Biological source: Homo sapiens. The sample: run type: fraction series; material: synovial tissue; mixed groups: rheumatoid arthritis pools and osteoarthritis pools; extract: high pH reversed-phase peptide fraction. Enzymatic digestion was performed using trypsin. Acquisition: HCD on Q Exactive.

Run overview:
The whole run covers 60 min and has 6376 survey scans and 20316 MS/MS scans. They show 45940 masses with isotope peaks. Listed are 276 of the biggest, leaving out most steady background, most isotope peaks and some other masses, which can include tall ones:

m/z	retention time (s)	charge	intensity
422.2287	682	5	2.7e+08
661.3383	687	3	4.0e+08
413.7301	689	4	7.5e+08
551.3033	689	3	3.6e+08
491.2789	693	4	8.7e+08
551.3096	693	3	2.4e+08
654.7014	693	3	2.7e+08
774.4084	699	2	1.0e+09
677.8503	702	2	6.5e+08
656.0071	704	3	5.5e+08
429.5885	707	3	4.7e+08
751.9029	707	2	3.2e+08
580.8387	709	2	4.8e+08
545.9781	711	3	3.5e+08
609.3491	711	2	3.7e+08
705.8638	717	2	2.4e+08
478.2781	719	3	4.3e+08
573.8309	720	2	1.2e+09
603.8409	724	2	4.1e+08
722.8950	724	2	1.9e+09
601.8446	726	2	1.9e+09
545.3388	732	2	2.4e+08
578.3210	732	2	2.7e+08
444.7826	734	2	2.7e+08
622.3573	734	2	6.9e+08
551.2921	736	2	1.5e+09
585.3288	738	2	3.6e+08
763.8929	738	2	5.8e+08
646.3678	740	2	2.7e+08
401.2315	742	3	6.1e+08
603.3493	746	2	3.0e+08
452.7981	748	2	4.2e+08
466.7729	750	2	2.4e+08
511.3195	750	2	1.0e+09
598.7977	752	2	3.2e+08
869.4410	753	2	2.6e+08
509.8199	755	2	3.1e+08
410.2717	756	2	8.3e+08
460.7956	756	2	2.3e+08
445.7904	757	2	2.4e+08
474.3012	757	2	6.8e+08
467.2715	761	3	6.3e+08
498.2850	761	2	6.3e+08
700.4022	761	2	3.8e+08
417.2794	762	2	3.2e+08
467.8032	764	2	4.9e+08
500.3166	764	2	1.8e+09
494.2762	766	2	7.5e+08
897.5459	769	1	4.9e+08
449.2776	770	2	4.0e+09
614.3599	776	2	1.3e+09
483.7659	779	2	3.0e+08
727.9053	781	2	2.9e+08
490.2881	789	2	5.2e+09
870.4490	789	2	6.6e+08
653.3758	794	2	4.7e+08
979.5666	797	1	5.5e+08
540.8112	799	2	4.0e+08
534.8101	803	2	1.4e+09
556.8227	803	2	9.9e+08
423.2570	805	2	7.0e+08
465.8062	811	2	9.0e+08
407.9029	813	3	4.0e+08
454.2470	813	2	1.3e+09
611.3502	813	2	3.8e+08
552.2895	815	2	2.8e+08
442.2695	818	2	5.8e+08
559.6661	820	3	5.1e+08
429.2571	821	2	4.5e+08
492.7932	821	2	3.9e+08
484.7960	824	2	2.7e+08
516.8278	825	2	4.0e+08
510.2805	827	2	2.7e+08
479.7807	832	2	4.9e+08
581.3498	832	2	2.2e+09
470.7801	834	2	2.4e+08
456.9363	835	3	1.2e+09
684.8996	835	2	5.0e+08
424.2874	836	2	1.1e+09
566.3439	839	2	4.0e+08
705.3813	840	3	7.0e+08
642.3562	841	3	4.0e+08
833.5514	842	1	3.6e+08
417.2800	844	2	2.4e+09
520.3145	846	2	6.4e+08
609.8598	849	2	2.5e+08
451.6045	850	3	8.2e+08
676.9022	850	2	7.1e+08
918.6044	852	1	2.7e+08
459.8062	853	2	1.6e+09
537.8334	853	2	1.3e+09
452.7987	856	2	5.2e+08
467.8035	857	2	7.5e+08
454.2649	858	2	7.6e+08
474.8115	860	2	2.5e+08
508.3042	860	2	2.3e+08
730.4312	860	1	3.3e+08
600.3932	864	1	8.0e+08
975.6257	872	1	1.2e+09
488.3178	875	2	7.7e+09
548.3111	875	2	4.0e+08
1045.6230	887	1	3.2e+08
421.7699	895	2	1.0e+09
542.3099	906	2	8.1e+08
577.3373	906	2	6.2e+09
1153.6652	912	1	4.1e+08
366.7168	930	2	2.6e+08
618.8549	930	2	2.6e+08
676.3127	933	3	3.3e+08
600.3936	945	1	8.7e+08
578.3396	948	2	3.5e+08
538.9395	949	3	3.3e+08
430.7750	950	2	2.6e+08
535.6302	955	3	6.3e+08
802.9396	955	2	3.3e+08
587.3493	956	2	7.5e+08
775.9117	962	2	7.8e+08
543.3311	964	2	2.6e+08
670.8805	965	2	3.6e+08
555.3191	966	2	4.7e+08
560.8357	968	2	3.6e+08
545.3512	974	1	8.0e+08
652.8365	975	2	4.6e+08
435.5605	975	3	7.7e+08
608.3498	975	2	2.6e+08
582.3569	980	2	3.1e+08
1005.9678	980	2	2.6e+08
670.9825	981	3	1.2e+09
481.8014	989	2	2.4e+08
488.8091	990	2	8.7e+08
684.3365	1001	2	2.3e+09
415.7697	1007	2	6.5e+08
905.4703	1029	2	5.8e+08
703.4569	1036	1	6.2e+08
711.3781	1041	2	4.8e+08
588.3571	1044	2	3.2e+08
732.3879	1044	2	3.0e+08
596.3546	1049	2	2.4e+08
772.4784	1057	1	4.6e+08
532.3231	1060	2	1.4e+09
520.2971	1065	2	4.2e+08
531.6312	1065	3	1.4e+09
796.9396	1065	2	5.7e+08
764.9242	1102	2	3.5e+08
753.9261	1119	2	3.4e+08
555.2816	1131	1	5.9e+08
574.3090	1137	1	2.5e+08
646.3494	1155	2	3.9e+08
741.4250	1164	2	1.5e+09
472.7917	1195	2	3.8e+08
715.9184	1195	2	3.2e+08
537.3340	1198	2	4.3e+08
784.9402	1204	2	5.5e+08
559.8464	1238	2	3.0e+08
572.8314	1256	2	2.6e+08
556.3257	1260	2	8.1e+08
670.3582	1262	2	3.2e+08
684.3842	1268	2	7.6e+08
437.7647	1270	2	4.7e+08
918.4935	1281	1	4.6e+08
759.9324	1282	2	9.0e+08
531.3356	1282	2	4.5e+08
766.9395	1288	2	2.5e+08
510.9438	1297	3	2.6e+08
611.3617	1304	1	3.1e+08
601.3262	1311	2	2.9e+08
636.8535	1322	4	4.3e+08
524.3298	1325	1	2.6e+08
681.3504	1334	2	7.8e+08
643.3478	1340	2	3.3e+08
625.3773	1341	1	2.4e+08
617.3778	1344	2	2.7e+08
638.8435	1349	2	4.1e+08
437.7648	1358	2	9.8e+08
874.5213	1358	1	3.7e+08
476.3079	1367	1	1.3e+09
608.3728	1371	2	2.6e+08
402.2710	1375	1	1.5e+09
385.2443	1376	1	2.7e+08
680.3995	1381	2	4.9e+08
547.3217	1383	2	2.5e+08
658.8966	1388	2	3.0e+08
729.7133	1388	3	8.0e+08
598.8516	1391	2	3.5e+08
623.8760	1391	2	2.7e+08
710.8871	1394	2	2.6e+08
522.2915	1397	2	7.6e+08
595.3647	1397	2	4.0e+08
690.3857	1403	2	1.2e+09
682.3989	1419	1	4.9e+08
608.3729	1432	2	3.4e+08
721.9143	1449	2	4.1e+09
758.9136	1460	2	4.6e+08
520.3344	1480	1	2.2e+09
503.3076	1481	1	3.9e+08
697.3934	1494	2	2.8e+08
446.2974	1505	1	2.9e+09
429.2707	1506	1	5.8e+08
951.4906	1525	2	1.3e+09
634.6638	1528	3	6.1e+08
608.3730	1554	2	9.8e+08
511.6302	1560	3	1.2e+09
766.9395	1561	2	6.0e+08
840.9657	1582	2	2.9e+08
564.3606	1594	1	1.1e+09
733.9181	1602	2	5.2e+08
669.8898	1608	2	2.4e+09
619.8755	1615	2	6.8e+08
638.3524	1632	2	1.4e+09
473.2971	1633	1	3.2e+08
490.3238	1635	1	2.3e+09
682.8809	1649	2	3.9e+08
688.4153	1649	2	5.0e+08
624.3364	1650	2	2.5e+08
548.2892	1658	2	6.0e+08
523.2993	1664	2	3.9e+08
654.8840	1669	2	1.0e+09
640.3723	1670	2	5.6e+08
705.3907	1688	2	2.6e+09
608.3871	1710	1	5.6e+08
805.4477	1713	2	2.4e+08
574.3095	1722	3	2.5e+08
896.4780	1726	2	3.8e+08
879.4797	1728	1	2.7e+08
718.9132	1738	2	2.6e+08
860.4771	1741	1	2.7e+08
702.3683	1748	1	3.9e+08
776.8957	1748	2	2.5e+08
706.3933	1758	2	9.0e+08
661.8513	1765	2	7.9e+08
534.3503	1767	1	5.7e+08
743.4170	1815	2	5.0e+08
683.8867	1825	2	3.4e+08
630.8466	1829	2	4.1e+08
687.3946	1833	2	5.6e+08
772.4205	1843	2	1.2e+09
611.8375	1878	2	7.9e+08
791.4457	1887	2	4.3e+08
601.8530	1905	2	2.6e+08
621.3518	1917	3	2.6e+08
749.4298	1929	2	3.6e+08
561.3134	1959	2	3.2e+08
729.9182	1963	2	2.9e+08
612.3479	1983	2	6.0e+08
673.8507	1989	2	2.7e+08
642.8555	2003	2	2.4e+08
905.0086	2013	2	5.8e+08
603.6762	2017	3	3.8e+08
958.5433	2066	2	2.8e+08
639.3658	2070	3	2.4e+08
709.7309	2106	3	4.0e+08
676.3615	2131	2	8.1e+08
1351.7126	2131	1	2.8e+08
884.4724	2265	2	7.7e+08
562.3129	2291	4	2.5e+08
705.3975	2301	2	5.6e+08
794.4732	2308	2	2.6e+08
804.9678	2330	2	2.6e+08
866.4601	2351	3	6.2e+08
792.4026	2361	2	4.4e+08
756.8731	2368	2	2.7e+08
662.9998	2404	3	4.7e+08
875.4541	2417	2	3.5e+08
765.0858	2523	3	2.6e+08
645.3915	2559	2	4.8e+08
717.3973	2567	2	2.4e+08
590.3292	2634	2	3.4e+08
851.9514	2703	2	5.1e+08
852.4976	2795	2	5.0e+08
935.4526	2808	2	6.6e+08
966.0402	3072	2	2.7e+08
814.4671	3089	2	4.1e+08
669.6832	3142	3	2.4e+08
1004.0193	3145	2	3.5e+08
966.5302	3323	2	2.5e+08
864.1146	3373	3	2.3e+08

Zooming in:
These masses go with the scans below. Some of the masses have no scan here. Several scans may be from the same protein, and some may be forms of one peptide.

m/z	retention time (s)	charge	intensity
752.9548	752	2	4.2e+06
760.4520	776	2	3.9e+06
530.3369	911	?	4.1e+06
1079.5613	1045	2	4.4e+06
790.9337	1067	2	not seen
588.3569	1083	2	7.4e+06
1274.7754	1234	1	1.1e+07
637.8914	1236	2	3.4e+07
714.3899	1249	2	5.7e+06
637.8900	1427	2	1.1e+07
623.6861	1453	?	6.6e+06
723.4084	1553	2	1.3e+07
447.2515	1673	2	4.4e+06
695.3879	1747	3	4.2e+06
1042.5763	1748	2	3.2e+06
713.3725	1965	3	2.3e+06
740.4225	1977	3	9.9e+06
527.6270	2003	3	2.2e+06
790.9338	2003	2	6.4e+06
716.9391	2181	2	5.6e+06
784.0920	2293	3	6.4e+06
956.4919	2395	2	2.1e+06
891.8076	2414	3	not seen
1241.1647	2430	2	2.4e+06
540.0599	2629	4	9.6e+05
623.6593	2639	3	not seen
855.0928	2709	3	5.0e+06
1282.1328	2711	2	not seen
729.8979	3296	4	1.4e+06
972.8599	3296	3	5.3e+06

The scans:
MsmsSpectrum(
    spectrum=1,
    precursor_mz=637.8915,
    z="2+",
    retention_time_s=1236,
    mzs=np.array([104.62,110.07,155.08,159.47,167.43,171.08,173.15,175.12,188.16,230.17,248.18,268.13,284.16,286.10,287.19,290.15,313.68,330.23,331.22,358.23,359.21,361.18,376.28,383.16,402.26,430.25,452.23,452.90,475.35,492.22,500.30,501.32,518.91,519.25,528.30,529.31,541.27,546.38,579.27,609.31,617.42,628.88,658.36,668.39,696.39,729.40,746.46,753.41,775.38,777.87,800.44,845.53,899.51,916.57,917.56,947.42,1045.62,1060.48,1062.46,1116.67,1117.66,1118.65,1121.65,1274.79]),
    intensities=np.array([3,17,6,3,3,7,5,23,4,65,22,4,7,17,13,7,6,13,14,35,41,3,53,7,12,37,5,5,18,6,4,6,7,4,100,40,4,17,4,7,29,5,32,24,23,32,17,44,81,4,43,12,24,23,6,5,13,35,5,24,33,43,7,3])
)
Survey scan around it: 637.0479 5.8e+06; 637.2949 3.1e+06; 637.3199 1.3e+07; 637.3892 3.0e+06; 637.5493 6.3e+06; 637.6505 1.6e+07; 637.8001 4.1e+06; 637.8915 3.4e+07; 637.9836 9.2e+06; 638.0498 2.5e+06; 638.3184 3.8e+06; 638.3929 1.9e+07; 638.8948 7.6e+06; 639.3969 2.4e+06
Peptide matches:
- [+229.1629]-EAVEAAVK[+229.1629] (prob. 0.99)
Assignments: y(1) = 376.28; y(2) = 475.35; y(3) = 546.38; y(4) = 617.42; y(5) = 746.46; y(6) = 845.53; y(7) = 916.57; b(1) = 359.21; b(2) = 430.25; b(3) = 529.31; b(4) = 658.36; b(5) = 729.40; b(6) = 800.44; b(7) = 899.51; a(1) = 331.22; a(2) = 402.26; a(3) = 501.32; prec-H2O 2+ = 628.88; cleaved tag = 230.17

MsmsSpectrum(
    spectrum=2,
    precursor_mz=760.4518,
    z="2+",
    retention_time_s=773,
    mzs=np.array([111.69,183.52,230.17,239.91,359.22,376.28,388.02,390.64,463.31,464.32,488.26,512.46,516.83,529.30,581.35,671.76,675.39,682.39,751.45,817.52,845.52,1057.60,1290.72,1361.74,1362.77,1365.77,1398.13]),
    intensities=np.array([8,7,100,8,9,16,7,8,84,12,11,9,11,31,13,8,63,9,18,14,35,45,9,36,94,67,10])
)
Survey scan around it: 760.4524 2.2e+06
Peptide matches:
- [+229.1629]-EEK[+229.1629]PDSK[+229.1629] (prob. 0.98)
Assignments: y(1) = 376.28; y(2) = 463.31; y(4) = 675.39; y(5) 2+ = 516.83; y(6) 2+ = 581.35; b(1) = 359.22; b(2) = 488.26; b(3) = 845.52; b(5) = 1057.60; b(5) 2+ = 529.30; a(3) = 817.52; prec-H2O 2+ = 751.45; cleaved tag = 230.17

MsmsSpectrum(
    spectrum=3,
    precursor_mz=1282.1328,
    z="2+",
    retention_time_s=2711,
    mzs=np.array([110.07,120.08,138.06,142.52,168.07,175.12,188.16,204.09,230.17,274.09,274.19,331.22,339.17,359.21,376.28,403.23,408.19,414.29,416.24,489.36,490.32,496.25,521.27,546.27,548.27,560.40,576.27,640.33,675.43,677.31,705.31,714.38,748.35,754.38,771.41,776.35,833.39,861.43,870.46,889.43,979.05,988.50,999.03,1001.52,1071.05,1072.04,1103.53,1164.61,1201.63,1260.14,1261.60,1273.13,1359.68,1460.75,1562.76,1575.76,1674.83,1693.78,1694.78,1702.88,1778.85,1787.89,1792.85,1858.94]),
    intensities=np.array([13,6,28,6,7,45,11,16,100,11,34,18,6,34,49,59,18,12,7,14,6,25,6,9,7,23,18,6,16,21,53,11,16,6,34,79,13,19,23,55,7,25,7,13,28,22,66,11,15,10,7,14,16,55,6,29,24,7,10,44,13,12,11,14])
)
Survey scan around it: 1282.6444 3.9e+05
Peptide matches:
- [+229.1629]-EGC[+57.0215]EAIVDTGTSLMVGPVDEVR (prob. 0.99)
Assignments: y(1) = 175.12; y(2) = 274.19; y(3) = 403.23; y(6) = 714.38; y(7) = 771.41; y(8) = 870.46; y(9) = 1001.52; y(11) = 1201.63; y(13) = 1359.68; y(14) = 1460.75; y(15) = 1575.76; y(16) = 1674.83; y(17) = 1787.89; y(18) = 1858.94; b(1) = 359.21; b(2) = 416.24; b(3) = 576.27; b(4) = 705.31; b(5) = 776.35; b(6) = 889.43; b(7) = 988.50; b(8) = 1103.53; b(10) = 1261.60; b(13) = 1562.76; b(14) = 1693.78; b(15) = 1792.85; y(7)-NH3 = 754.38; a(1) = 331.22; a(3) = 548.27; a(5) = 748.35; prec-H2O 2+ = 1273.13; cleaved tag = 230.17; b(14) M+1 = 1694.78

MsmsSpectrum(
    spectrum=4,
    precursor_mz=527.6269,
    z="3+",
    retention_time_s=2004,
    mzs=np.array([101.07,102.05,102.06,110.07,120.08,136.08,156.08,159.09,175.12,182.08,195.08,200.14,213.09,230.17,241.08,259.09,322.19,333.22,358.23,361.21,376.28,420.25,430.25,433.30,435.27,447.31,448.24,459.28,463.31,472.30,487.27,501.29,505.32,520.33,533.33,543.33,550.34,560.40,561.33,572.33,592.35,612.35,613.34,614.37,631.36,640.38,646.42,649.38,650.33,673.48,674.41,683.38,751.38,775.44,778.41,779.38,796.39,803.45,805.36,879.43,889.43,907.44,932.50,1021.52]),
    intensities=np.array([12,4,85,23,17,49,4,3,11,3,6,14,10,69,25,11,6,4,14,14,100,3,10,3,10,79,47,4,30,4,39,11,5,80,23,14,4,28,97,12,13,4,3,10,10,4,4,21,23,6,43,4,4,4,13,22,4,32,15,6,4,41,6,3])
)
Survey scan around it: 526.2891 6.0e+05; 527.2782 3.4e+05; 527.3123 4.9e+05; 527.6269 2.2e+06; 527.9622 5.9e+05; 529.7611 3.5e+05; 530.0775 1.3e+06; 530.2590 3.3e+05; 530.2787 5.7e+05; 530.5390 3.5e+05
Peptide matches:
- [+229.1629]-MSLIEEEGSK[+229.1629] (prob. 0.99)
Assignments: y(1) = 376.28; y(2) = 463.31; y(3) = 520.33; y(4) = 649.38; y(5) = 778.41; b(1) = 361.21; b(2) = 448.24; b(3) = 561.33; b(4) = 674.41; b(5) = 803.45; b(6) = 932.50; y(4)-H2O = 631.36; a(1) = 333.22; a(2) = 420.25; a(3) = 533.33; a(4) = 646.42; internal-EE-H2O = 241.08; internal-EE = 259.09; immonium E = 102.06; cleaved tag = 230.17

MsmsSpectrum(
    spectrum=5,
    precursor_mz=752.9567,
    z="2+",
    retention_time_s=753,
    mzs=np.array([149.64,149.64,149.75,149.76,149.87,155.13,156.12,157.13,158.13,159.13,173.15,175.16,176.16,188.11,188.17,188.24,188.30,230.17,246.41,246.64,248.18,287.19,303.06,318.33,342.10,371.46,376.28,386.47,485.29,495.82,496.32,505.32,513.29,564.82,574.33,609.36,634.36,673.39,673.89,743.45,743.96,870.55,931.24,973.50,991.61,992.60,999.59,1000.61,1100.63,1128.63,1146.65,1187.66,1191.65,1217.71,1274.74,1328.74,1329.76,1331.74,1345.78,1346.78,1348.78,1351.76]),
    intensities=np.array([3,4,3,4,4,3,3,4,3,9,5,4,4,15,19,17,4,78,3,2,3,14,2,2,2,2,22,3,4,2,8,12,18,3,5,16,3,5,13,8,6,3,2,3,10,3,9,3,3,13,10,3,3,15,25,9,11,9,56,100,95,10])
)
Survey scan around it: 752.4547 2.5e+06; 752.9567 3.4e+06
Peptide matches:
- [+229.1629]-GPEK[+229.1629]EEK[+229.1629] isolated at M+1 (prob. 0.95)
Assignments: y(1) = 376.28; y(2) = 505.32; y(3) = 634.36; y(4) = 991.61; y(4) 2+ = 496.32; y(6) = 1217.71; y(6) 2+ = 609.36; b(1) = 287.19; b(3) = 513.29; b(4) = 870.55; b(5) = 999.59; b(6) = 1128.63; b(6) 2+ = 564.82; a(3) = 485.29; a(6) = 1100.63; prec-H2O 2+ = 743.45; cleaved tag = 230.17

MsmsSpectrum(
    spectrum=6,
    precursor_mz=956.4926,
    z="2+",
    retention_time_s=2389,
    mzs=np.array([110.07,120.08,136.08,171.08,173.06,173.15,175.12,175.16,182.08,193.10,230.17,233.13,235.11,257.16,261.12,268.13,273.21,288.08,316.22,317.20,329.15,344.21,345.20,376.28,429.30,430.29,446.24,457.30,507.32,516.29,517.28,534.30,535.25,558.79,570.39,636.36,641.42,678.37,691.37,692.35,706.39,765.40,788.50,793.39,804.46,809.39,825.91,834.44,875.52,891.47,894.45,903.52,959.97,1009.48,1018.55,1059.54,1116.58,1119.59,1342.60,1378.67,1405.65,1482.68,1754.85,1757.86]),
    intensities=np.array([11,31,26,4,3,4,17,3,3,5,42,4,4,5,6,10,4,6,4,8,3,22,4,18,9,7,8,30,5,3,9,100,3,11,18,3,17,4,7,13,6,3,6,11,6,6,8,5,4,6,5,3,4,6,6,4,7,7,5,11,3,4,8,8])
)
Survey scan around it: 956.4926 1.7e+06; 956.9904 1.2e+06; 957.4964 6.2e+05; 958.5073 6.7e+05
Peptide matches:
- [+229.1629]-NLIAFSEDGSDPYVR (prob. 0.99)
Assignments: y(1) = 175.12; y(4) = 534.30; y(7) = 793.39; y(12) = 1342.60; b(1) = 344.21; b(2) = 457.30; b(3) = 570.39; b(4) = 641.42; b(6) = 875.52; b(8) = 1119.59; b(11) = 1378.67; y(2)-NH3 = 257.16; y(4)-H2O = 516.29; y(4)-NH3 = 517.28; a(1) = 316.22; a(2) = 429.30; internal-DG = 173.06; internal-PY-CO = 233.13; internal-FS = 235.11; internal-PY = 261.12; immonium F = 120.08; immonium Y = 136.08; cleaved tag = 230.17

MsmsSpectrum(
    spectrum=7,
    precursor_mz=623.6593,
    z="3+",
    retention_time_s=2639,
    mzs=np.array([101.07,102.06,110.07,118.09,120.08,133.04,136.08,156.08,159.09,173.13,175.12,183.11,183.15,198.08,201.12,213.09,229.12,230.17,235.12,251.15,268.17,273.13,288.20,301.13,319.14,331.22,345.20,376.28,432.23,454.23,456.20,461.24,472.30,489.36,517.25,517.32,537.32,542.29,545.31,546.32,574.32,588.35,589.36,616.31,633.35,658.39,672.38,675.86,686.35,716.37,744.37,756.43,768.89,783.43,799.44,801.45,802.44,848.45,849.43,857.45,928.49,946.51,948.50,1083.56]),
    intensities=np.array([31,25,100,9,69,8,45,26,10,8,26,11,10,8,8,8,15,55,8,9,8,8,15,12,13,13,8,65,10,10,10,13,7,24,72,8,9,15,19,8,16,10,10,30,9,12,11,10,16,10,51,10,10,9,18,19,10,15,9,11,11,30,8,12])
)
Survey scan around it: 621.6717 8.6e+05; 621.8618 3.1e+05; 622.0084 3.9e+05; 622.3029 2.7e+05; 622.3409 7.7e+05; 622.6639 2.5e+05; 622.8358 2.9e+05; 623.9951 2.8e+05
Peptide matches:
- [+229.1629]-TPEELFHPLGADSQV (prob. 0.99)
Assignments: y(1) = 118.09; b(1) = 331.22; b(4) = 686.35; b(5) = 799.44; b(6) = 946.51; b(7) = 1083.56; b(7) 2+ = 542.29; b(10) 2+ = 675.86; b(12) 2+ = 768.89; y(2)-NH3 = 229.12; b(6)-H2O = 928.49; internal-PLG = 268.17; internal-PLGAD = 454.23; immonium Q = 101.07; immonium E = 102.06; immonium H = 110.07; immonium F = 120.08; cleaved tag = 230.17

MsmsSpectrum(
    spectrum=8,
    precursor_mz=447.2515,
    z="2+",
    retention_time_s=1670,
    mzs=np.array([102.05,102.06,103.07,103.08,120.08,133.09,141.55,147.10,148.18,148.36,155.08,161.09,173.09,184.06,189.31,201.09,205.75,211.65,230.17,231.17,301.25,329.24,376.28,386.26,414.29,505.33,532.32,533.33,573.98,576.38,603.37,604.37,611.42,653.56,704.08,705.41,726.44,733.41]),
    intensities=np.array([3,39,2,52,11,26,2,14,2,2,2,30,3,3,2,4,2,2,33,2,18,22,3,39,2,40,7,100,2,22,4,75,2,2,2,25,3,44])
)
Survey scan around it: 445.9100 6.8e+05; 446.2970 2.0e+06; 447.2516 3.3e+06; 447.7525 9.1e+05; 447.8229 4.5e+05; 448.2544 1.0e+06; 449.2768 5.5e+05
Peptide matches:
- [+229.1629]-VGFAEAA (prob. 0.90)
Assignments: y(2) = 161.09; b(1) = 329.24; b(2) = 386.26; b(3) = 533.33; b(4) = 604.37; b(5) = 733.41; a(1) = 301.25; a(3) = 505.33; a(4) = 576.38; a(5) = 705.41; internal-AE-CO = 173.09; internal-AE = 201.09; immonium E = 102.06; immonium F = 120.08; cleaved tag = 230.17

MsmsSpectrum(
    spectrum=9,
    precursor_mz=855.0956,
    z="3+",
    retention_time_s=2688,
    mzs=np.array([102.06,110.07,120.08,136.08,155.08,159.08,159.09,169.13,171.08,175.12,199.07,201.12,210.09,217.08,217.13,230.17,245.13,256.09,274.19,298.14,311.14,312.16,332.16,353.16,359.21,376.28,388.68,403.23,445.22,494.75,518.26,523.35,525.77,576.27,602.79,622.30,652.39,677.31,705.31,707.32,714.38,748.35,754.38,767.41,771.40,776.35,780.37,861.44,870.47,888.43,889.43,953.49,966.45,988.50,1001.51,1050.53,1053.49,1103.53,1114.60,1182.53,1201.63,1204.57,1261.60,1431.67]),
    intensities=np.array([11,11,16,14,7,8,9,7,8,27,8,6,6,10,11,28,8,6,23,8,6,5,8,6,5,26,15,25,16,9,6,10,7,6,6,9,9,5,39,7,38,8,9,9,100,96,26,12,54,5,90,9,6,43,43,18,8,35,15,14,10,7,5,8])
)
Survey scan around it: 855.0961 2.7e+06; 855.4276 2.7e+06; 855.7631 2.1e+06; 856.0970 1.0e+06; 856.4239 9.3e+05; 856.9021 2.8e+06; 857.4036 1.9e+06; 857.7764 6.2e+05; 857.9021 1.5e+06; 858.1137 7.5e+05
The same neutral mass as scan 3, at another charge and at about the same time. Recurring here: scan 3's y(1), y(2), y(3), y(6), y(7), y(8), y(9) and y(11).
Peptide matches:
- [+229.1629]-EGC[+57.0215]EAIVDTGTSLMVGPVDEVR (prob. 0.99)
Assignments: y(1) = 175.12; y(2) = 274.19; y(3) = 403.23; y(4) = 518.26; y(6) = 714.38; y(7) = 771.40; y(8) = 870.47; y(9) = 1001.51; y(10) = 1114.60; y(11) = 1201.63; b(1) = 359.21; b(3) = 576.27; b(4) = 705.31; b(5) = 776.35; b(6) = 889.43; b(7) = 988.50; b(8) = 1103.53; b(9) = 1204.57; b(10) = 1261.60; y(7)-NH3 = 754.38; b(12)-H2O = 1431.67; a(4) = 677.31; a(5) = 748.35; a(6) = 861.44; internal-GP = 155.08; internal-TG = 159.08; internal-DT-H2O = 199.07; internal-SL = 201.12; internal-DT = 217.08; internal-LM = 245.13; internal-PVD = 312.16; internal-SLM = 332.16; immonium E = 102.06; cleaved tag = 230.17

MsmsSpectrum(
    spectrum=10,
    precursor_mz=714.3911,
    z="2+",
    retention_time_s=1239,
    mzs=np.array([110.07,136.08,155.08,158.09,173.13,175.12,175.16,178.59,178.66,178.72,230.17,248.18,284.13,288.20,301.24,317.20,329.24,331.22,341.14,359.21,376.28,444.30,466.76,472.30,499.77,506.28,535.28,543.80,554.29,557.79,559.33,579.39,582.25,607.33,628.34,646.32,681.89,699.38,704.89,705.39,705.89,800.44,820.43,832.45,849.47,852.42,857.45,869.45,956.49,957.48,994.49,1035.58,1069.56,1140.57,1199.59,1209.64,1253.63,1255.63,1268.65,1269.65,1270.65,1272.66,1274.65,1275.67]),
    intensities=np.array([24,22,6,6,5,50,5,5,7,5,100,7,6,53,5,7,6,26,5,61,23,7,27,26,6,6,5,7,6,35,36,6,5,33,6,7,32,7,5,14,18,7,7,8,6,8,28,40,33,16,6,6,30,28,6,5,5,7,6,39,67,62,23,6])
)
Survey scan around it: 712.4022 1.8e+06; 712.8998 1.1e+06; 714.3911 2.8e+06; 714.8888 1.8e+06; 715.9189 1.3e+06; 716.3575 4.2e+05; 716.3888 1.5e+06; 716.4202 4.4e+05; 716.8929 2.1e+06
Peptide matches:
- [+229.1629]-EISPGSGPGEIR (prob. 0.99)
Assignments: y(1) = 175.12; y(2) = 288.20; y(6) = 628.34; y(9) = 869.45; y(10) = 956.49; y(11) = 1069.56; y(11) 2+ = 535.28; b(1) = 359.21; b(2) = 472.30; b(3) = 559.33; b(6) = 800.44; b(7) = 857.45; b(10) = 1140.57; y(1)-NH3 = 158.09; y(5)-NH3 = 554.29; y(9)-NH3 = 852.42; a(1) = 331.22; a(2) = 444.30; prec-H2O 2+ = 705.39; internal-PG = 155.08; internal-PGE = 284.13; internal-GPGE = 341.14; cleaved tag = 230.17; prec-H2O 2+ M+1 = 705.89

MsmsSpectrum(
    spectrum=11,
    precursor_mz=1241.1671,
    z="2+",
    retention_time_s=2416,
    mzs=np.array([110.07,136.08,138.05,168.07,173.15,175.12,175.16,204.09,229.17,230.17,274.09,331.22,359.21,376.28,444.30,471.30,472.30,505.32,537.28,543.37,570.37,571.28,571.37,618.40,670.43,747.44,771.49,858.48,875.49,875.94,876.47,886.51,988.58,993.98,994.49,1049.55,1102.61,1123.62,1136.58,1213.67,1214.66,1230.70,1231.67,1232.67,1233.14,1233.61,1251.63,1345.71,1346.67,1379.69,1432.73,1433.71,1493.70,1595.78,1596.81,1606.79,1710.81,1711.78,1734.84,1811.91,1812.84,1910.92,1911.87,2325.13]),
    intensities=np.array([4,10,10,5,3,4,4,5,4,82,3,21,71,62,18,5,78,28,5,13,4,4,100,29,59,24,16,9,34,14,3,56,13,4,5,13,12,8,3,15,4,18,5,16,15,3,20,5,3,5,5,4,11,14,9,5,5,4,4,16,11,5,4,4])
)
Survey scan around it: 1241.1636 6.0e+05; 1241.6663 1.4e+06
Peptide matches:
- [+229.1629]-EIVVTDYSDQNLQELEK[+229.1629] (prob. 0.99)
Assignments: y(1) = 376.28; y(2) = 505.32; y(3) = 618.40; y(4) = 747.44; y(6) = 988.58; y(7) = 1102.61; y(8) = 1230.70; y(9) = 1345.71; y(10) = 1432.73; y(12) = 1710.81; y(13) = 1811.91; y(14) = 1910.92; b(1) = 359.21; b(2) = 472.30; b(3) = 571.37; b(4) = 670.43; b(5) = 771.49; b(6) = 886.51; b(7) = 1049.55; b(8) = 1136.58; b(9) = 1251.63; b(10) = 1379.69; b(12) = 1606.79; b(13) = 1734.84; y(5)-NH3 = 858.48; y(8)-NH3 = 1213.67; b(9)-H2O = 1233.61; a(1) = 331.22; a(2) = 444.30; a(3) = 543.37; prec-NH3 2+ = 1232.67; immonium Y = 136.08; cleaved tag = 230.17

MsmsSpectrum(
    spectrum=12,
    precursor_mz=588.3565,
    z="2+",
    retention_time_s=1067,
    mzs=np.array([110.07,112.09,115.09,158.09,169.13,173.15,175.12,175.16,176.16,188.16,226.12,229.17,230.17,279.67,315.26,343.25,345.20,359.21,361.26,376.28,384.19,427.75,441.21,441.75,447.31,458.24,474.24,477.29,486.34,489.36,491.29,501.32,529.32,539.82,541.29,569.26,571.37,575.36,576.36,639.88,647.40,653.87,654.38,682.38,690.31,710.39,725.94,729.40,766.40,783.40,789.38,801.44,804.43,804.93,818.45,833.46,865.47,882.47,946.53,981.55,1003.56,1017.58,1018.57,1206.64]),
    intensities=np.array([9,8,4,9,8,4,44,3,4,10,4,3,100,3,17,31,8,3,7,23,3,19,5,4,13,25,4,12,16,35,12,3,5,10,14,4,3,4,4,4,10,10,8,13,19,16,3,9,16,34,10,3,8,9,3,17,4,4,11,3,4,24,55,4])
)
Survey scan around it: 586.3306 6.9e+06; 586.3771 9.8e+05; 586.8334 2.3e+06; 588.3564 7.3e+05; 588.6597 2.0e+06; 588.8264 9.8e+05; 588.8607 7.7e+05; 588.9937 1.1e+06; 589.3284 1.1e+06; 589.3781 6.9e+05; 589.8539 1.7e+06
Peptide matches:
- [+229.1629]-IGEAEAK[+229.1629] (prob. 0.98)
Assignments: y(1) = 376.28; y(2) = 447.31; y(3) = 576.36; y(4) = 647.40; y(6) = 833.46; b(1) = 343.25; b(3) = 529.32; b(5) = 729.40; a(1) = 315.26; a(3) = 501.32; cleaved tag = 230.17

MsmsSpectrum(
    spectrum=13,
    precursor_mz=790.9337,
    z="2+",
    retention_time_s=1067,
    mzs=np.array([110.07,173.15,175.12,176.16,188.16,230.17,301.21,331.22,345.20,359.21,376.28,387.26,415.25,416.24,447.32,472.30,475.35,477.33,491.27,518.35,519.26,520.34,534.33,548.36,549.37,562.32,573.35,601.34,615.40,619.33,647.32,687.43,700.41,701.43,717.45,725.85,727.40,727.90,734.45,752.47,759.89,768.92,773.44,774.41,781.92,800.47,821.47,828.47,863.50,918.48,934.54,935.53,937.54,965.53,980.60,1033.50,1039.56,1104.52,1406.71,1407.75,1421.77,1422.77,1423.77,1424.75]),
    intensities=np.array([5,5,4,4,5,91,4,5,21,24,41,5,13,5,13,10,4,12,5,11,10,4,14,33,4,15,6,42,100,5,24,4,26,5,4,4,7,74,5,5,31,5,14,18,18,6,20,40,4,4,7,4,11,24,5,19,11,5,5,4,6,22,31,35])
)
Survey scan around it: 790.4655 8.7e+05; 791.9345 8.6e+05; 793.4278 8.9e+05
Peptide matches:
- [+229.1629]-DSSQLGTDATK[+229.1629] (prob. 0.99)
Assignments: y(1) = 376.28; y(2) = 477.33; y(3) = 548.36; y(6) = 821.47; y(7) = 934.54; b(1) = 345.20; b(3) = 519.26; b(4) = 647.32; b(7) = 918.48; b(8) = 1033.50; a(3) = 491.27; a(4) = 619.33; prec-H2O 2+ = 781.92; cleaved tag = 230.17

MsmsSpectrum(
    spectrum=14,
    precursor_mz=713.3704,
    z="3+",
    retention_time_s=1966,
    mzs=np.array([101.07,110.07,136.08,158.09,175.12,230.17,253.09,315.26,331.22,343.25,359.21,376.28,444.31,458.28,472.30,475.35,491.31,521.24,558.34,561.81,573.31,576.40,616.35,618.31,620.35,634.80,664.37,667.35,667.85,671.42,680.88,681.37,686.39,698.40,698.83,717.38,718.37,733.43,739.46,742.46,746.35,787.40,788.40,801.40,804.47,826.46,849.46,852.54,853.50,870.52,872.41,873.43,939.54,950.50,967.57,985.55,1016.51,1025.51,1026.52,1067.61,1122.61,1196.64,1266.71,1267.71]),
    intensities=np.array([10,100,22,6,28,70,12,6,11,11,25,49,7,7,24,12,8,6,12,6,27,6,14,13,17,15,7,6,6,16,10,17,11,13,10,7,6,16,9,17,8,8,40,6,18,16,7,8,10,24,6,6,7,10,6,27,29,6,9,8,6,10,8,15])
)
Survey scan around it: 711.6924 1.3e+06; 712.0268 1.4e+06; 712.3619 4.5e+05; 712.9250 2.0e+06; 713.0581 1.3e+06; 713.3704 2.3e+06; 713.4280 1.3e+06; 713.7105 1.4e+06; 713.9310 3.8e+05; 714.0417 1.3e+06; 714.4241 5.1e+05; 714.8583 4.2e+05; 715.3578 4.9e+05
Peptide matches:
- [+229.1629]-ITGDGDIDHDQALAQAIR (prob. 0.99)
Assignments: y(1) = 175.12; y(5) = 558.34; y(6) = 671.42; y(7) = 742.46; y(8) = 870.52; y(9) = 985.55; y(10) = 1122.61; y(10) 2+ = 561.81; b(1) = 343.25; b(2) = 444.31; b(4) = 616.35; b(6) = 788.40; b(8) = 1016.51; b(10) 2+ = 634.80; b(11) 2+ = 698.83; y(1)-NH3 = 158.09; y(8)-NH3 = 853.50; y(12)-NH3 2+ = 667.35; a(1) = 315.26; immonium Q = 101.07; immonium H = 110.07; cleaved tag = 230.17; y(12)-NH3 2+ M+1 = 667.85

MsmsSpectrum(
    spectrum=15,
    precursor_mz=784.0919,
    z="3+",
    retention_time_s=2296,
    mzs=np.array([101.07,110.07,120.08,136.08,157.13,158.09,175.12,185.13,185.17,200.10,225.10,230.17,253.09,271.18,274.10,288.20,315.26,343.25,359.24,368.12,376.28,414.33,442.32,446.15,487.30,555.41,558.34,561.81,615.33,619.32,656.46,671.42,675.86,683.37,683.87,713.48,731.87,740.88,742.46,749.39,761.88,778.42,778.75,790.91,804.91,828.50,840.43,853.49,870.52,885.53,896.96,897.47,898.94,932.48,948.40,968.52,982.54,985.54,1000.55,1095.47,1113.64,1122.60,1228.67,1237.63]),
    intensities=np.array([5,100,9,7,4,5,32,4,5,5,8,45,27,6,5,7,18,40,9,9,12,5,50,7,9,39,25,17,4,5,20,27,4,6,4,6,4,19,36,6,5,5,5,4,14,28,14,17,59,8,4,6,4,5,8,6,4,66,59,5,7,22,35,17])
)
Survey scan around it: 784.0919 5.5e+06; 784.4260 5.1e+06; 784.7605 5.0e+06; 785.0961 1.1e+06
Against scan 14, the neutral mass is about 212.16 Da heavier. Recurring here: that scan's y(1), y(5), y(6), y(7), y(8), y(9), y(10) and y(10) 2+. Moved by the same mass, divided by the ion's charge: scan 14's b(2) to 656.46 (b(4) here), b(4) to 828.50 (b(6) here), b(6) to 1000.55 (b(8) here), b(8) to 1228.67 (b(10) here), b(10) 2+ to 740.88 (b(12) 2+ here).
Peptide matches:
- [+229.1629]-IVITGDGDIDHDQALAQAIR (prob. 0.99)
Assignments: y(1) = 175.12; y(2) = 288.20; y(3) = 359.24; y(4) = 487.30; y(5) = 558.34; y(6) = 671.42; y(7) = 742.46; y(8) = 870.52; y(9) = 985.54; y(10) = 1122.60; y(10) 2+ = 561.81; y(11) = 1237.63; y(11) 2+ = 619.32; y(12) 2+ = 675.86; y(14) 2+ = 761.88; b(1) = 343.25; b(2) = 442.32; b(3) = 555.41; b(4) = 656.46; b(5) = 713.48; b(6) = 828.50; b(7) = 885.53; b(8) = 1000.55; b(9) = 1113.64; b(10) = 1228.67; b(11) 2+ = 683.37; b(12) 2+ = 740.88; b(13) 2+ = 804.91; b(14) 2+ = 840.43; b(15) 2+ = 896.96; b(16) 2+ = 932.48; y(1)-NH3 = 158.09; y(2)-NH3 = 271.18; y(8)-NH3 = 853.49; y(9)-NH3 = 968.52; b(8)-H2O = 982.54; b(12)-H2O 2+ = 731.87; a(1) = 315.26; a(2) = 414.33; internal-AL-CO = 157.13; internal-AL = 185.13; internal-QA = 200.10; internal-DH-CO = 225.10; internal-DH = 253.09; internal-TGD = 274.10; internal-DHD = 368.12; immonium Q = 101.07; immonium H = 110.07; cleaved tag = 230.17; b(15) 2+ M+1 = 897.47

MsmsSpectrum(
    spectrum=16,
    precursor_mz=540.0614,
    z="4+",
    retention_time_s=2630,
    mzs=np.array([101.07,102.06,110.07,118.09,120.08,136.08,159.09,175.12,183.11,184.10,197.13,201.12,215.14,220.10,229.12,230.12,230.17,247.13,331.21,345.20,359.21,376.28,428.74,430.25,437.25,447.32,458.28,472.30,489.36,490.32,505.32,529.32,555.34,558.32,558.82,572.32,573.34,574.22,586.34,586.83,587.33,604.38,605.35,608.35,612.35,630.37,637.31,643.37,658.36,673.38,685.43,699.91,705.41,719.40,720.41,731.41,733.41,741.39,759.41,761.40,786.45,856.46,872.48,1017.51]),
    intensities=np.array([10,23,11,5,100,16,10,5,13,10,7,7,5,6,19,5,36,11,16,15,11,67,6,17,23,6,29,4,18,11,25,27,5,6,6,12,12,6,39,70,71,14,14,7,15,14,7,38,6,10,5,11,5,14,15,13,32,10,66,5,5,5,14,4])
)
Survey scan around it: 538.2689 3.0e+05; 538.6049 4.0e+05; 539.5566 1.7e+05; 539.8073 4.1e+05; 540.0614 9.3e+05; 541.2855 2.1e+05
Peptide matches:
- [+229.1629]-EAVTEILGIEPDREK[+229.1629] (prob. 0.99)
Assignments: y(1) = 376.28; y(2) = 505.32; y(3) 2+ = 331.21; y(5) 2+ = 437.25; y(7) 2+ = 558.32; y(8) 2+ = 586.83; y(9) 2+ = 643.37; y(10) 2+ = 699.91; b(1) = 359.21; b(2) = 430.25; b(3) = 529.32; b(4) = 630.37; b(5) = 759.41; y(5)-NH3 2+ = 428.74; b(4)-H2O = 612.35; a(5) = 731.41; immonium E = 102.06; cleaved tag = 230.17; y(8) 2+ M+1 = 587.33

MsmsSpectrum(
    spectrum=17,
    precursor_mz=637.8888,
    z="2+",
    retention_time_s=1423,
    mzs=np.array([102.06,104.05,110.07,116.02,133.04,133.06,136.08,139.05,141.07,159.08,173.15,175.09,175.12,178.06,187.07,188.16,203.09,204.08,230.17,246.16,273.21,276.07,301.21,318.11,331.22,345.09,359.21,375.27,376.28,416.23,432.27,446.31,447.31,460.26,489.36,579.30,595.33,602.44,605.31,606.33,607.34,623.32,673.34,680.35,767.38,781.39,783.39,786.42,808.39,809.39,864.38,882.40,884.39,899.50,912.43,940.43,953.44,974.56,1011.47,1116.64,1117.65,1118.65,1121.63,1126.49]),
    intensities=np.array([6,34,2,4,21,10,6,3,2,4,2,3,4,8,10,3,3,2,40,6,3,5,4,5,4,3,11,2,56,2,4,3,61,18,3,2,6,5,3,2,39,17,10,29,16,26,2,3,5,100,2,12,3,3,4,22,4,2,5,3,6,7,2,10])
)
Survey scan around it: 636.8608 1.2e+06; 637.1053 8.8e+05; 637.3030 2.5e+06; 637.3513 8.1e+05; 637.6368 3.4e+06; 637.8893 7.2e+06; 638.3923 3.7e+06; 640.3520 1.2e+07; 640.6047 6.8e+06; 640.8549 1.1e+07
Peptide matches:
- [+229.1629]-AQEDILK[+229.1629] (prob. 0.90)
Assignments: y(1) = 376.28; y(2) = 489.36; y(3) = 602.44; b(1) = 301.21; b(4) = 673.34; b(5) = 786.42; b(6) = 899.50; a(1) = 273.21; immonium E = 102.06; cleaved tag = 230.17

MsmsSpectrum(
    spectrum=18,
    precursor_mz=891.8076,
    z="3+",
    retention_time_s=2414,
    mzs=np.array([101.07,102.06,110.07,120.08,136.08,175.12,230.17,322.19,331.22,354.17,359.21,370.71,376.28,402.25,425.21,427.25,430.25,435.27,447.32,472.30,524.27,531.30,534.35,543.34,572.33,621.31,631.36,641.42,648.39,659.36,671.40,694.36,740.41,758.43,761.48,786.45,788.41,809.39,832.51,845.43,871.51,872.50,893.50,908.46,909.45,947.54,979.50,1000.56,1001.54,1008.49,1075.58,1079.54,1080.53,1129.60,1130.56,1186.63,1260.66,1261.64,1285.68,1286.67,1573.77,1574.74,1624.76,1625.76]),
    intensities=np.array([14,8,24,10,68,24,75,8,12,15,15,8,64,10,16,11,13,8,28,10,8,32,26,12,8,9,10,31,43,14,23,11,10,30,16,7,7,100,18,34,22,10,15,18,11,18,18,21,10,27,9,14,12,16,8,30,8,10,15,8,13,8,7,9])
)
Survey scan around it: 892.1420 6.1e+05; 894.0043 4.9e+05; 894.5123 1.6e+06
Peptide matches:
- [+229.1629]-AELQSIEEGVQGQQDALNSAK[+229.1629] (prob. 0.99)
Assignments: y(1) = 376.28; y(2) = 447.32; y(3) = 534.35; y(4) = 648.39; y(5) = 761.48; y(6) = 832.51; y(7) = 947.54; b(2) = 430.25; b(3) = 543.34; b(4) = 671.40; b(5) = 758.43; b(6) = 871.51; b(7) = 1000.56; b(8) = 1129.60; b(9) = 1186.63; b(10) = 1285.68; y(4)-NH3 = 631.36; b(5)-H2O = 740.41; a(2) = 402.25; immonium Q = 101.07; immonium E = 102.06; cleaved tag = 230.17

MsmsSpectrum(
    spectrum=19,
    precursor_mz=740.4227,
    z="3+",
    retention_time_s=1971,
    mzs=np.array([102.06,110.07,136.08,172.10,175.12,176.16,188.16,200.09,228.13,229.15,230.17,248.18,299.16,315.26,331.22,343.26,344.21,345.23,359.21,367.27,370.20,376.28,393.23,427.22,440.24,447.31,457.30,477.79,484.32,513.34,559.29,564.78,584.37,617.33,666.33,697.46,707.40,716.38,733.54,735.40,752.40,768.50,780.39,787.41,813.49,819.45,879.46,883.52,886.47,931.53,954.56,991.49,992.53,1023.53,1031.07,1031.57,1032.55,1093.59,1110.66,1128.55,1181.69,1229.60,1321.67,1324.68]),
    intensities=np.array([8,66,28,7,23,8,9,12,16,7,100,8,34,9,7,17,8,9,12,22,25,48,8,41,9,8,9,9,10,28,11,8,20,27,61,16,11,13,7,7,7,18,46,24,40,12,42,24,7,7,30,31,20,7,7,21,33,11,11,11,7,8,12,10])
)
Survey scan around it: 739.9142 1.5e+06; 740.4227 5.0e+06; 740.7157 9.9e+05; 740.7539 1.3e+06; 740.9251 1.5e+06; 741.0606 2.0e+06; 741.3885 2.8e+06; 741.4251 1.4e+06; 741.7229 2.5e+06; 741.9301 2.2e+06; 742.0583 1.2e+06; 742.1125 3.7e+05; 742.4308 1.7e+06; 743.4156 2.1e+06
Peptide matches:
- [+229.1629]-EAELDVNEELDK[+229.1629]K[+229.1629] (prob. 0.90)
Assignments: y(1) = 376.28; y(2) = 733.54; y(2) 2+ = 367.27; b(1) = 359.21; b(3) = 559.29; b(5) = 787.41; b(6) = 886.47; a(1) = 331.22; immonium E = 102.06; cleaved tag = 230.17

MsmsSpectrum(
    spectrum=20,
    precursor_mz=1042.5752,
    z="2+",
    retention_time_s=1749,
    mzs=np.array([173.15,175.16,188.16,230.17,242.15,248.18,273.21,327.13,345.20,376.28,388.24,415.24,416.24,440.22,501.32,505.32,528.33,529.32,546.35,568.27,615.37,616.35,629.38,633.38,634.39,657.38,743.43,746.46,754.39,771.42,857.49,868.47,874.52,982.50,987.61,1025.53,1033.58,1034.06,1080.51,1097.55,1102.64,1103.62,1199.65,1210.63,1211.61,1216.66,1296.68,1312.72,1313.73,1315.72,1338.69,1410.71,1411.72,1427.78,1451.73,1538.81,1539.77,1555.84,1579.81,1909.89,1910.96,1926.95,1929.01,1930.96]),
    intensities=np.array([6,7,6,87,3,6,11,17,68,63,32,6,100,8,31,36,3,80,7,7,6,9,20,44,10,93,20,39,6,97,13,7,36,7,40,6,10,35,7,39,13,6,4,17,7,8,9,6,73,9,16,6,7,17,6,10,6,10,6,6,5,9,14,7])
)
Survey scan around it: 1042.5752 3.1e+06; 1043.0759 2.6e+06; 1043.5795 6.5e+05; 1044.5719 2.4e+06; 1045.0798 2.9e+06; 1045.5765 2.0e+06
Peptide matches:
- [+229.1629]-DAIQNPNDIQLQEK[+229.1629] (prob. 0.99)
Assignments: y(1) = 376.28; y(2) = 505.32; y(3) = 633.38; y(4) = 746.46; y(5) = 874.52; y(6) = 987.61; y(7) = 1102.64; y(9) = 1313.73; y(10) = 1427.78; y(11) = 1555.84; b(1) = 345.20; b(2) = 416.24; b(3) = 529.32; b(4) = 657.38; b(5) = 771.42; b(6) = 868.47; b(8) = 1097.55; b(9) = 1210.63; b(10) = 1338.69; y(3)-H2O = 615.37; y(3)-NH3 = 616.35; y(5)-NH3 = 857.49; y(8)-NH3 = 1199.65; y(11)-NH3 = 1538.81; b(5)-NH3 = 754.39; a(2) = 388.24; a(3) = 501.32; a(4) = 629.38; a(5) = 743.43; prec-H2O 2+ = 1033.58; prec-NH3 2+ = 1034.06; internal-IQ = 242.15; internal-PND = 327.13; internal-PNDI = 440.22; internal-PNDIQ = 568.27; cleaved tag = 230.17

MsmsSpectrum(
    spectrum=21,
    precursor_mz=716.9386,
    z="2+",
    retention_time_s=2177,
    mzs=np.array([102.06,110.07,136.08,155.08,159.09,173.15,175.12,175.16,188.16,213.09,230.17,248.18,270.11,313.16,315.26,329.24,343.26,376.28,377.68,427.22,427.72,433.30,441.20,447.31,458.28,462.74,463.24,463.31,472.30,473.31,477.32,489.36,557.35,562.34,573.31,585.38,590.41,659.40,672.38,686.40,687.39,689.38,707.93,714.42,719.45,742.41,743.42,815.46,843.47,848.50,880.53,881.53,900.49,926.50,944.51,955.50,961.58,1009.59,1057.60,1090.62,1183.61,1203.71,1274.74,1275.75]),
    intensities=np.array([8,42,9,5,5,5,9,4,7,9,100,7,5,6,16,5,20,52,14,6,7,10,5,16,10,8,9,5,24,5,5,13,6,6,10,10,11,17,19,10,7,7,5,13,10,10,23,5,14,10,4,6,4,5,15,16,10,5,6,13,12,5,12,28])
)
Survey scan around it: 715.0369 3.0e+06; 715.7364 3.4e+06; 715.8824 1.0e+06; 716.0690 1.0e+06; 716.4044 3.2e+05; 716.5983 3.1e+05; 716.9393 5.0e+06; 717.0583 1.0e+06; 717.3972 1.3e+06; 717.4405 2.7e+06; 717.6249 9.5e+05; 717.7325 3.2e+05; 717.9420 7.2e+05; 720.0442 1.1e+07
Peptide matches:
- [+229.1629]-IELEETIK[+229.1629] (prob. 0.99)
Assignments: y(1) = 376.28; y(2) = 489.36; y(3) = 590.41; y(4) = 719.45; y(5) = 848.50; y(6) = 961.58; y(7) = 1090.62; b(1) = 343.26; b(2) = 472.30; b(3) = 585.38; b(4) = 714.42; b(5) = 843.47; b(6) = 944.51; b(7) = 1057.60; b(6)-H2O = 926.50; a(1) = 315.26; prec-H2O 2+ = 707.93; immonium E = 102.06; cleaved tag = 230.17
Apparently also in the isolation window: [+229.1629]-IDVDAPDIDIHGPDAK[+229.1629], charge 3, m/z 717.06; its peaks: y(2) = 447.31; b(2) = 458.28; b(3) = 557.35; y(3) = 562.34; y(4) = 659.40; b(4) = 672.38; b(5) = 743.42; b(7) = 955.50; b(9) = 1183.61

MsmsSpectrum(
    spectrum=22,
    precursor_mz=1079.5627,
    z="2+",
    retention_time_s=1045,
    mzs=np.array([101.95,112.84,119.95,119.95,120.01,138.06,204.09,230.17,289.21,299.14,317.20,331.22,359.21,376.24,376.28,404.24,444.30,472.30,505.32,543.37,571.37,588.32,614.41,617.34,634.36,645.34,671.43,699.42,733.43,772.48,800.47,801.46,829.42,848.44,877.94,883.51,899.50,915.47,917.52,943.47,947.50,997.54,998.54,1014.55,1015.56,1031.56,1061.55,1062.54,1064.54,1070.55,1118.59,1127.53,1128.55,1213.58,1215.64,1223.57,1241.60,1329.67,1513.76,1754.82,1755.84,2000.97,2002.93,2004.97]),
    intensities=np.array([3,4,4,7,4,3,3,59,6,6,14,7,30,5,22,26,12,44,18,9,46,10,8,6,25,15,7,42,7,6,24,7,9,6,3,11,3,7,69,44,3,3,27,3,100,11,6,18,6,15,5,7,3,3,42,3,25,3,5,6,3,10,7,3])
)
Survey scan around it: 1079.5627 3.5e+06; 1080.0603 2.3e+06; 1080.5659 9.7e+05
Peptide matches:
- [+229.1629]-SSPSGPSNPSNPSVEEK[+229.1629] (prob. 0.99)
Assignments: y(1) = 376.28; y(2) = 505.32; y(3) = 634.36; y(4) = 733.43; y(6) = 917.52; y(7) = 1031.56; y(8) = 1118.59; y(9) = 1215.64; y(12) = 1513.76; y(15) 2+ = 877.94; b(1) = 317.20; b(2) = 404.24; b(4) = 588.32; b(5) = 645.34; b(7) = 829.42; b(8) = 943.47; b(11) = 1241.60; y(6)-H2O = 899.50; a(1) = 289.21; a(2) = 376.24; a(5) = 617.34; a(8) = 915.47; prec-H2O 2+ = 1070.55; internal-PSN = 299.14; cleaved tag = 230.17

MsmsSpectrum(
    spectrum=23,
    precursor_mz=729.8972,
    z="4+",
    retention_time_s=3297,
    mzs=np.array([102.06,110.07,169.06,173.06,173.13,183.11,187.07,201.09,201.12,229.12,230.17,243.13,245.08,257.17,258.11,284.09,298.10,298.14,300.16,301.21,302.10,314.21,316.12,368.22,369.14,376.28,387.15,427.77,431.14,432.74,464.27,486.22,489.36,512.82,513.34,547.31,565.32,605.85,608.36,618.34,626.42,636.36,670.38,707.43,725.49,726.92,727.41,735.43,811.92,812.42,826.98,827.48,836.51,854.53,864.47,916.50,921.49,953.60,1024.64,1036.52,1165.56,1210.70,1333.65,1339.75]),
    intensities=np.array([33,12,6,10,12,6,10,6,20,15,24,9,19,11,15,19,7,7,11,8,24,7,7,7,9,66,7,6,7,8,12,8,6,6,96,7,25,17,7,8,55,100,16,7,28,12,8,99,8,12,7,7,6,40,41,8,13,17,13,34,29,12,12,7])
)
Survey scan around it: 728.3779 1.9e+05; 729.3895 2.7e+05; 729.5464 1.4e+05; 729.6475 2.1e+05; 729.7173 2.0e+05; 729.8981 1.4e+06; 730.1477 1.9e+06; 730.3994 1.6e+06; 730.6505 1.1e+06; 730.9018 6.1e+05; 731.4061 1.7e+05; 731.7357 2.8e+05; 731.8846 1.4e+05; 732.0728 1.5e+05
Peptide matches:
- [+229.1629]-AYTAVEGDEVSLLEGEAVEVIHK[+229.1629] (prob. 0.99)
Assignments: y(1) = 376.28; y(2) = 513.34; y(2) 2+ = 257.17; y(3) = 626.42; y(4) = 725.49; y(5) = 854.53; y(5) 2+ = 427.77; y(6) = 953.60; y(7) = 1024.64; y(7) 2+ = 512.82; y(9) = 1210.70; y(9) 2+ = 605.85; y(10) = 1339.75; y(10) 2+ = 670.38; y(11) 2+ = 726.92; y(13) 2+ = 826.98; b(1) = 301.21; b(2) = 464.27; b(3) = 565.32; b(4) = 636.36; b(5) = 735.43; b(6) = 864.47; b(7) = 921.49; b(8) = 1036.52; b(9) = 1165.56; y(5)-H2O = 836.51; b(3)-H2O = 547.31; b(4)-H2O = 618.34; b(11)-H2O = 1333.65; a(4) = 608.36; a(5) = 707.43; internal-EG-H2O = 169.06; internal-GD = 173.06; internal-SL-CO = 173.13; internal-SL-H2O = 183.11; internal-EG = 187.07; internal-EA = 201.09; internal-SL = 201.12; internal-VE = 229.12; internal-LE = 243.13; internal-DE = 245.08; internal-GEA = 258.11; internal-EGD-H2O = 284.09; internal-EGE-H2O = 298.10; internal-AVE = 300.16; internal-EGD = 302.10; internal-SLL = 314.21; internal-EGE = 316.12; internal-EGEA = 387.15; internal-EGDE = 431.14; immonium E = 102.06; immonium H = 110.07; cleaved tag = 230.17; y(13) 2+ M+1 = 827.48

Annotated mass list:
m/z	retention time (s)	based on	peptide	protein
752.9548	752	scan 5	[+229.1629]-GPEK[+229.1629]EEK[+229.1629] isolated at M+1	NNMT
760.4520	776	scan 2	[+229.1629]-EEK[+229.1629]PDSK[+229.1629]	ST13 (or a close relative)
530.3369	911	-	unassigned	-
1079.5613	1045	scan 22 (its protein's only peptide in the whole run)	[+229.1629]-SSPSGPSNPSNPSVEEK[+229.1629]	BRI3BP (rests on one peptide)
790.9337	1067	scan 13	[+229.1629]-DSSQLGTDATK[+229.1629]	EPB41L2
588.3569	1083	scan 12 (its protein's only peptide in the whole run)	[+229.1629]-IGEAEAK[+229.1629]	FLOT1 (rests on one peptide)
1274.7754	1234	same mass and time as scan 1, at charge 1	[+229.1629]-EAVEAAVK[+229.1629]	NNMT
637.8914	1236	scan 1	[+229.1629]-EAVEAAVK[+229.1629]	NNMT
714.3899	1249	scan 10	[+229.1629]-EISPGSGPGEIR	EPB41L2
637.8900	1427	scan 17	[+229.1629]-AQEDILK[+229.1629]	EPB41L2
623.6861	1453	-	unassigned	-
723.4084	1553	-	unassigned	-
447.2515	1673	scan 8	[+229.1629]-VGFAEAA	CTSD
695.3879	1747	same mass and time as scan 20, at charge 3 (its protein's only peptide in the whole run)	[+229.1629]-DAIQNPNDIQLQEK[+229.1629]	CYRIA (rests on one peptide)
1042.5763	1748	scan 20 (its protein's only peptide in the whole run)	[+229.1629]-DAIQNPNDIQLQEK[+229.1629]	CYRIA (rests on one peptide)
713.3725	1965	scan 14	[+229.1629]-ITGDGDIDHDQALAQAIR	EPB41L2
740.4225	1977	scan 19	[+229.1629]-EAELDVNEELDK[+229.1629]K[+229.1629]	PAFAH1B1
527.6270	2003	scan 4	[+229.1629]-MSLIEEEGSK[+229.1629]	PYGL
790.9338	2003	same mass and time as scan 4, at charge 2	[+229.1629]-MSLIEEEGSK[+229.1629]	PYGL
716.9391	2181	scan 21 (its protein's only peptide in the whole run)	[+229.1629]-IELEETIK[+229.1629]	NDUFA6 (rests on one peptide)
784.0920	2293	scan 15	[+229.1629]-IVITGDGDIDHDQALAQAIR	EPB41L2
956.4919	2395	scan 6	[+229.1629]-NLIAFSEDGSDPYVR	ESYT2
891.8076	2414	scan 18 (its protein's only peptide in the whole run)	[+229.1629]-AELQSIEEGVQGQQDALNSAK[+229.1629]	COG1 (rests on one peptide)
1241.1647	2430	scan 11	[+229.1629]-EIVVTDYSDQNLQELEK[+229.1629]	NNMT
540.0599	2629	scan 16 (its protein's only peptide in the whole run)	[+229.1629]-EAVTEILGIEPDREK[+229.1629]	TSN (rests on one peptide)
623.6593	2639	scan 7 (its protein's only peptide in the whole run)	[+229.1629]-TPEELFHPLGADSQV	SLC2A1 (rests on one peptide)
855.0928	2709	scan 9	[+229.1629]-EGC[+57.0215]EAIVDTGTSLMVGPVDEVR	CTSD
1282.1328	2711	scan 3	[+229.1629]-EGC[+57.0215]EAIVDTGTSLMVGPVDEVR	CTSD
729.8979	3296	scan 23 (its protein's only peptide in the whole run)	[+229.1629]-AYTAVEGDEVSLLEGEAVEVIHK[+229.1629]	NCF1B (or a close relative) (rests on one peptide)
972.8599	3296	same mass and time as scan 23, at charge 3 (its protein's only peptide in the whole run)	[+229.1629]-AYTAVEGDEVSLLEGEAVEVIHK[+229.1629]	NCF1B (or a close relative) (rests on one peptide)

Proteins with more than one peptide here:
- Scans 1, 5 and 11: 3 peptides of Nicotinamide N-methyltransferase (NNMT, P40261). These scans cover residues 80-96, 124-130 and 219-226 of its 264 residues.
- Scans 3, 8 and 9: 2 peptides of Cathepsin D (CTSD, P07339). These scans cover residues 288-309 and 404-410 of its 412 residues.
- Scans 10, 13, 14, 15 and 17: 5 peptides of Band 4.1-like protein 2 (EPB41L2, O43491). These scans cover residues 14-24, 637-643, 713-724 and 958-977 of its 1005 residues.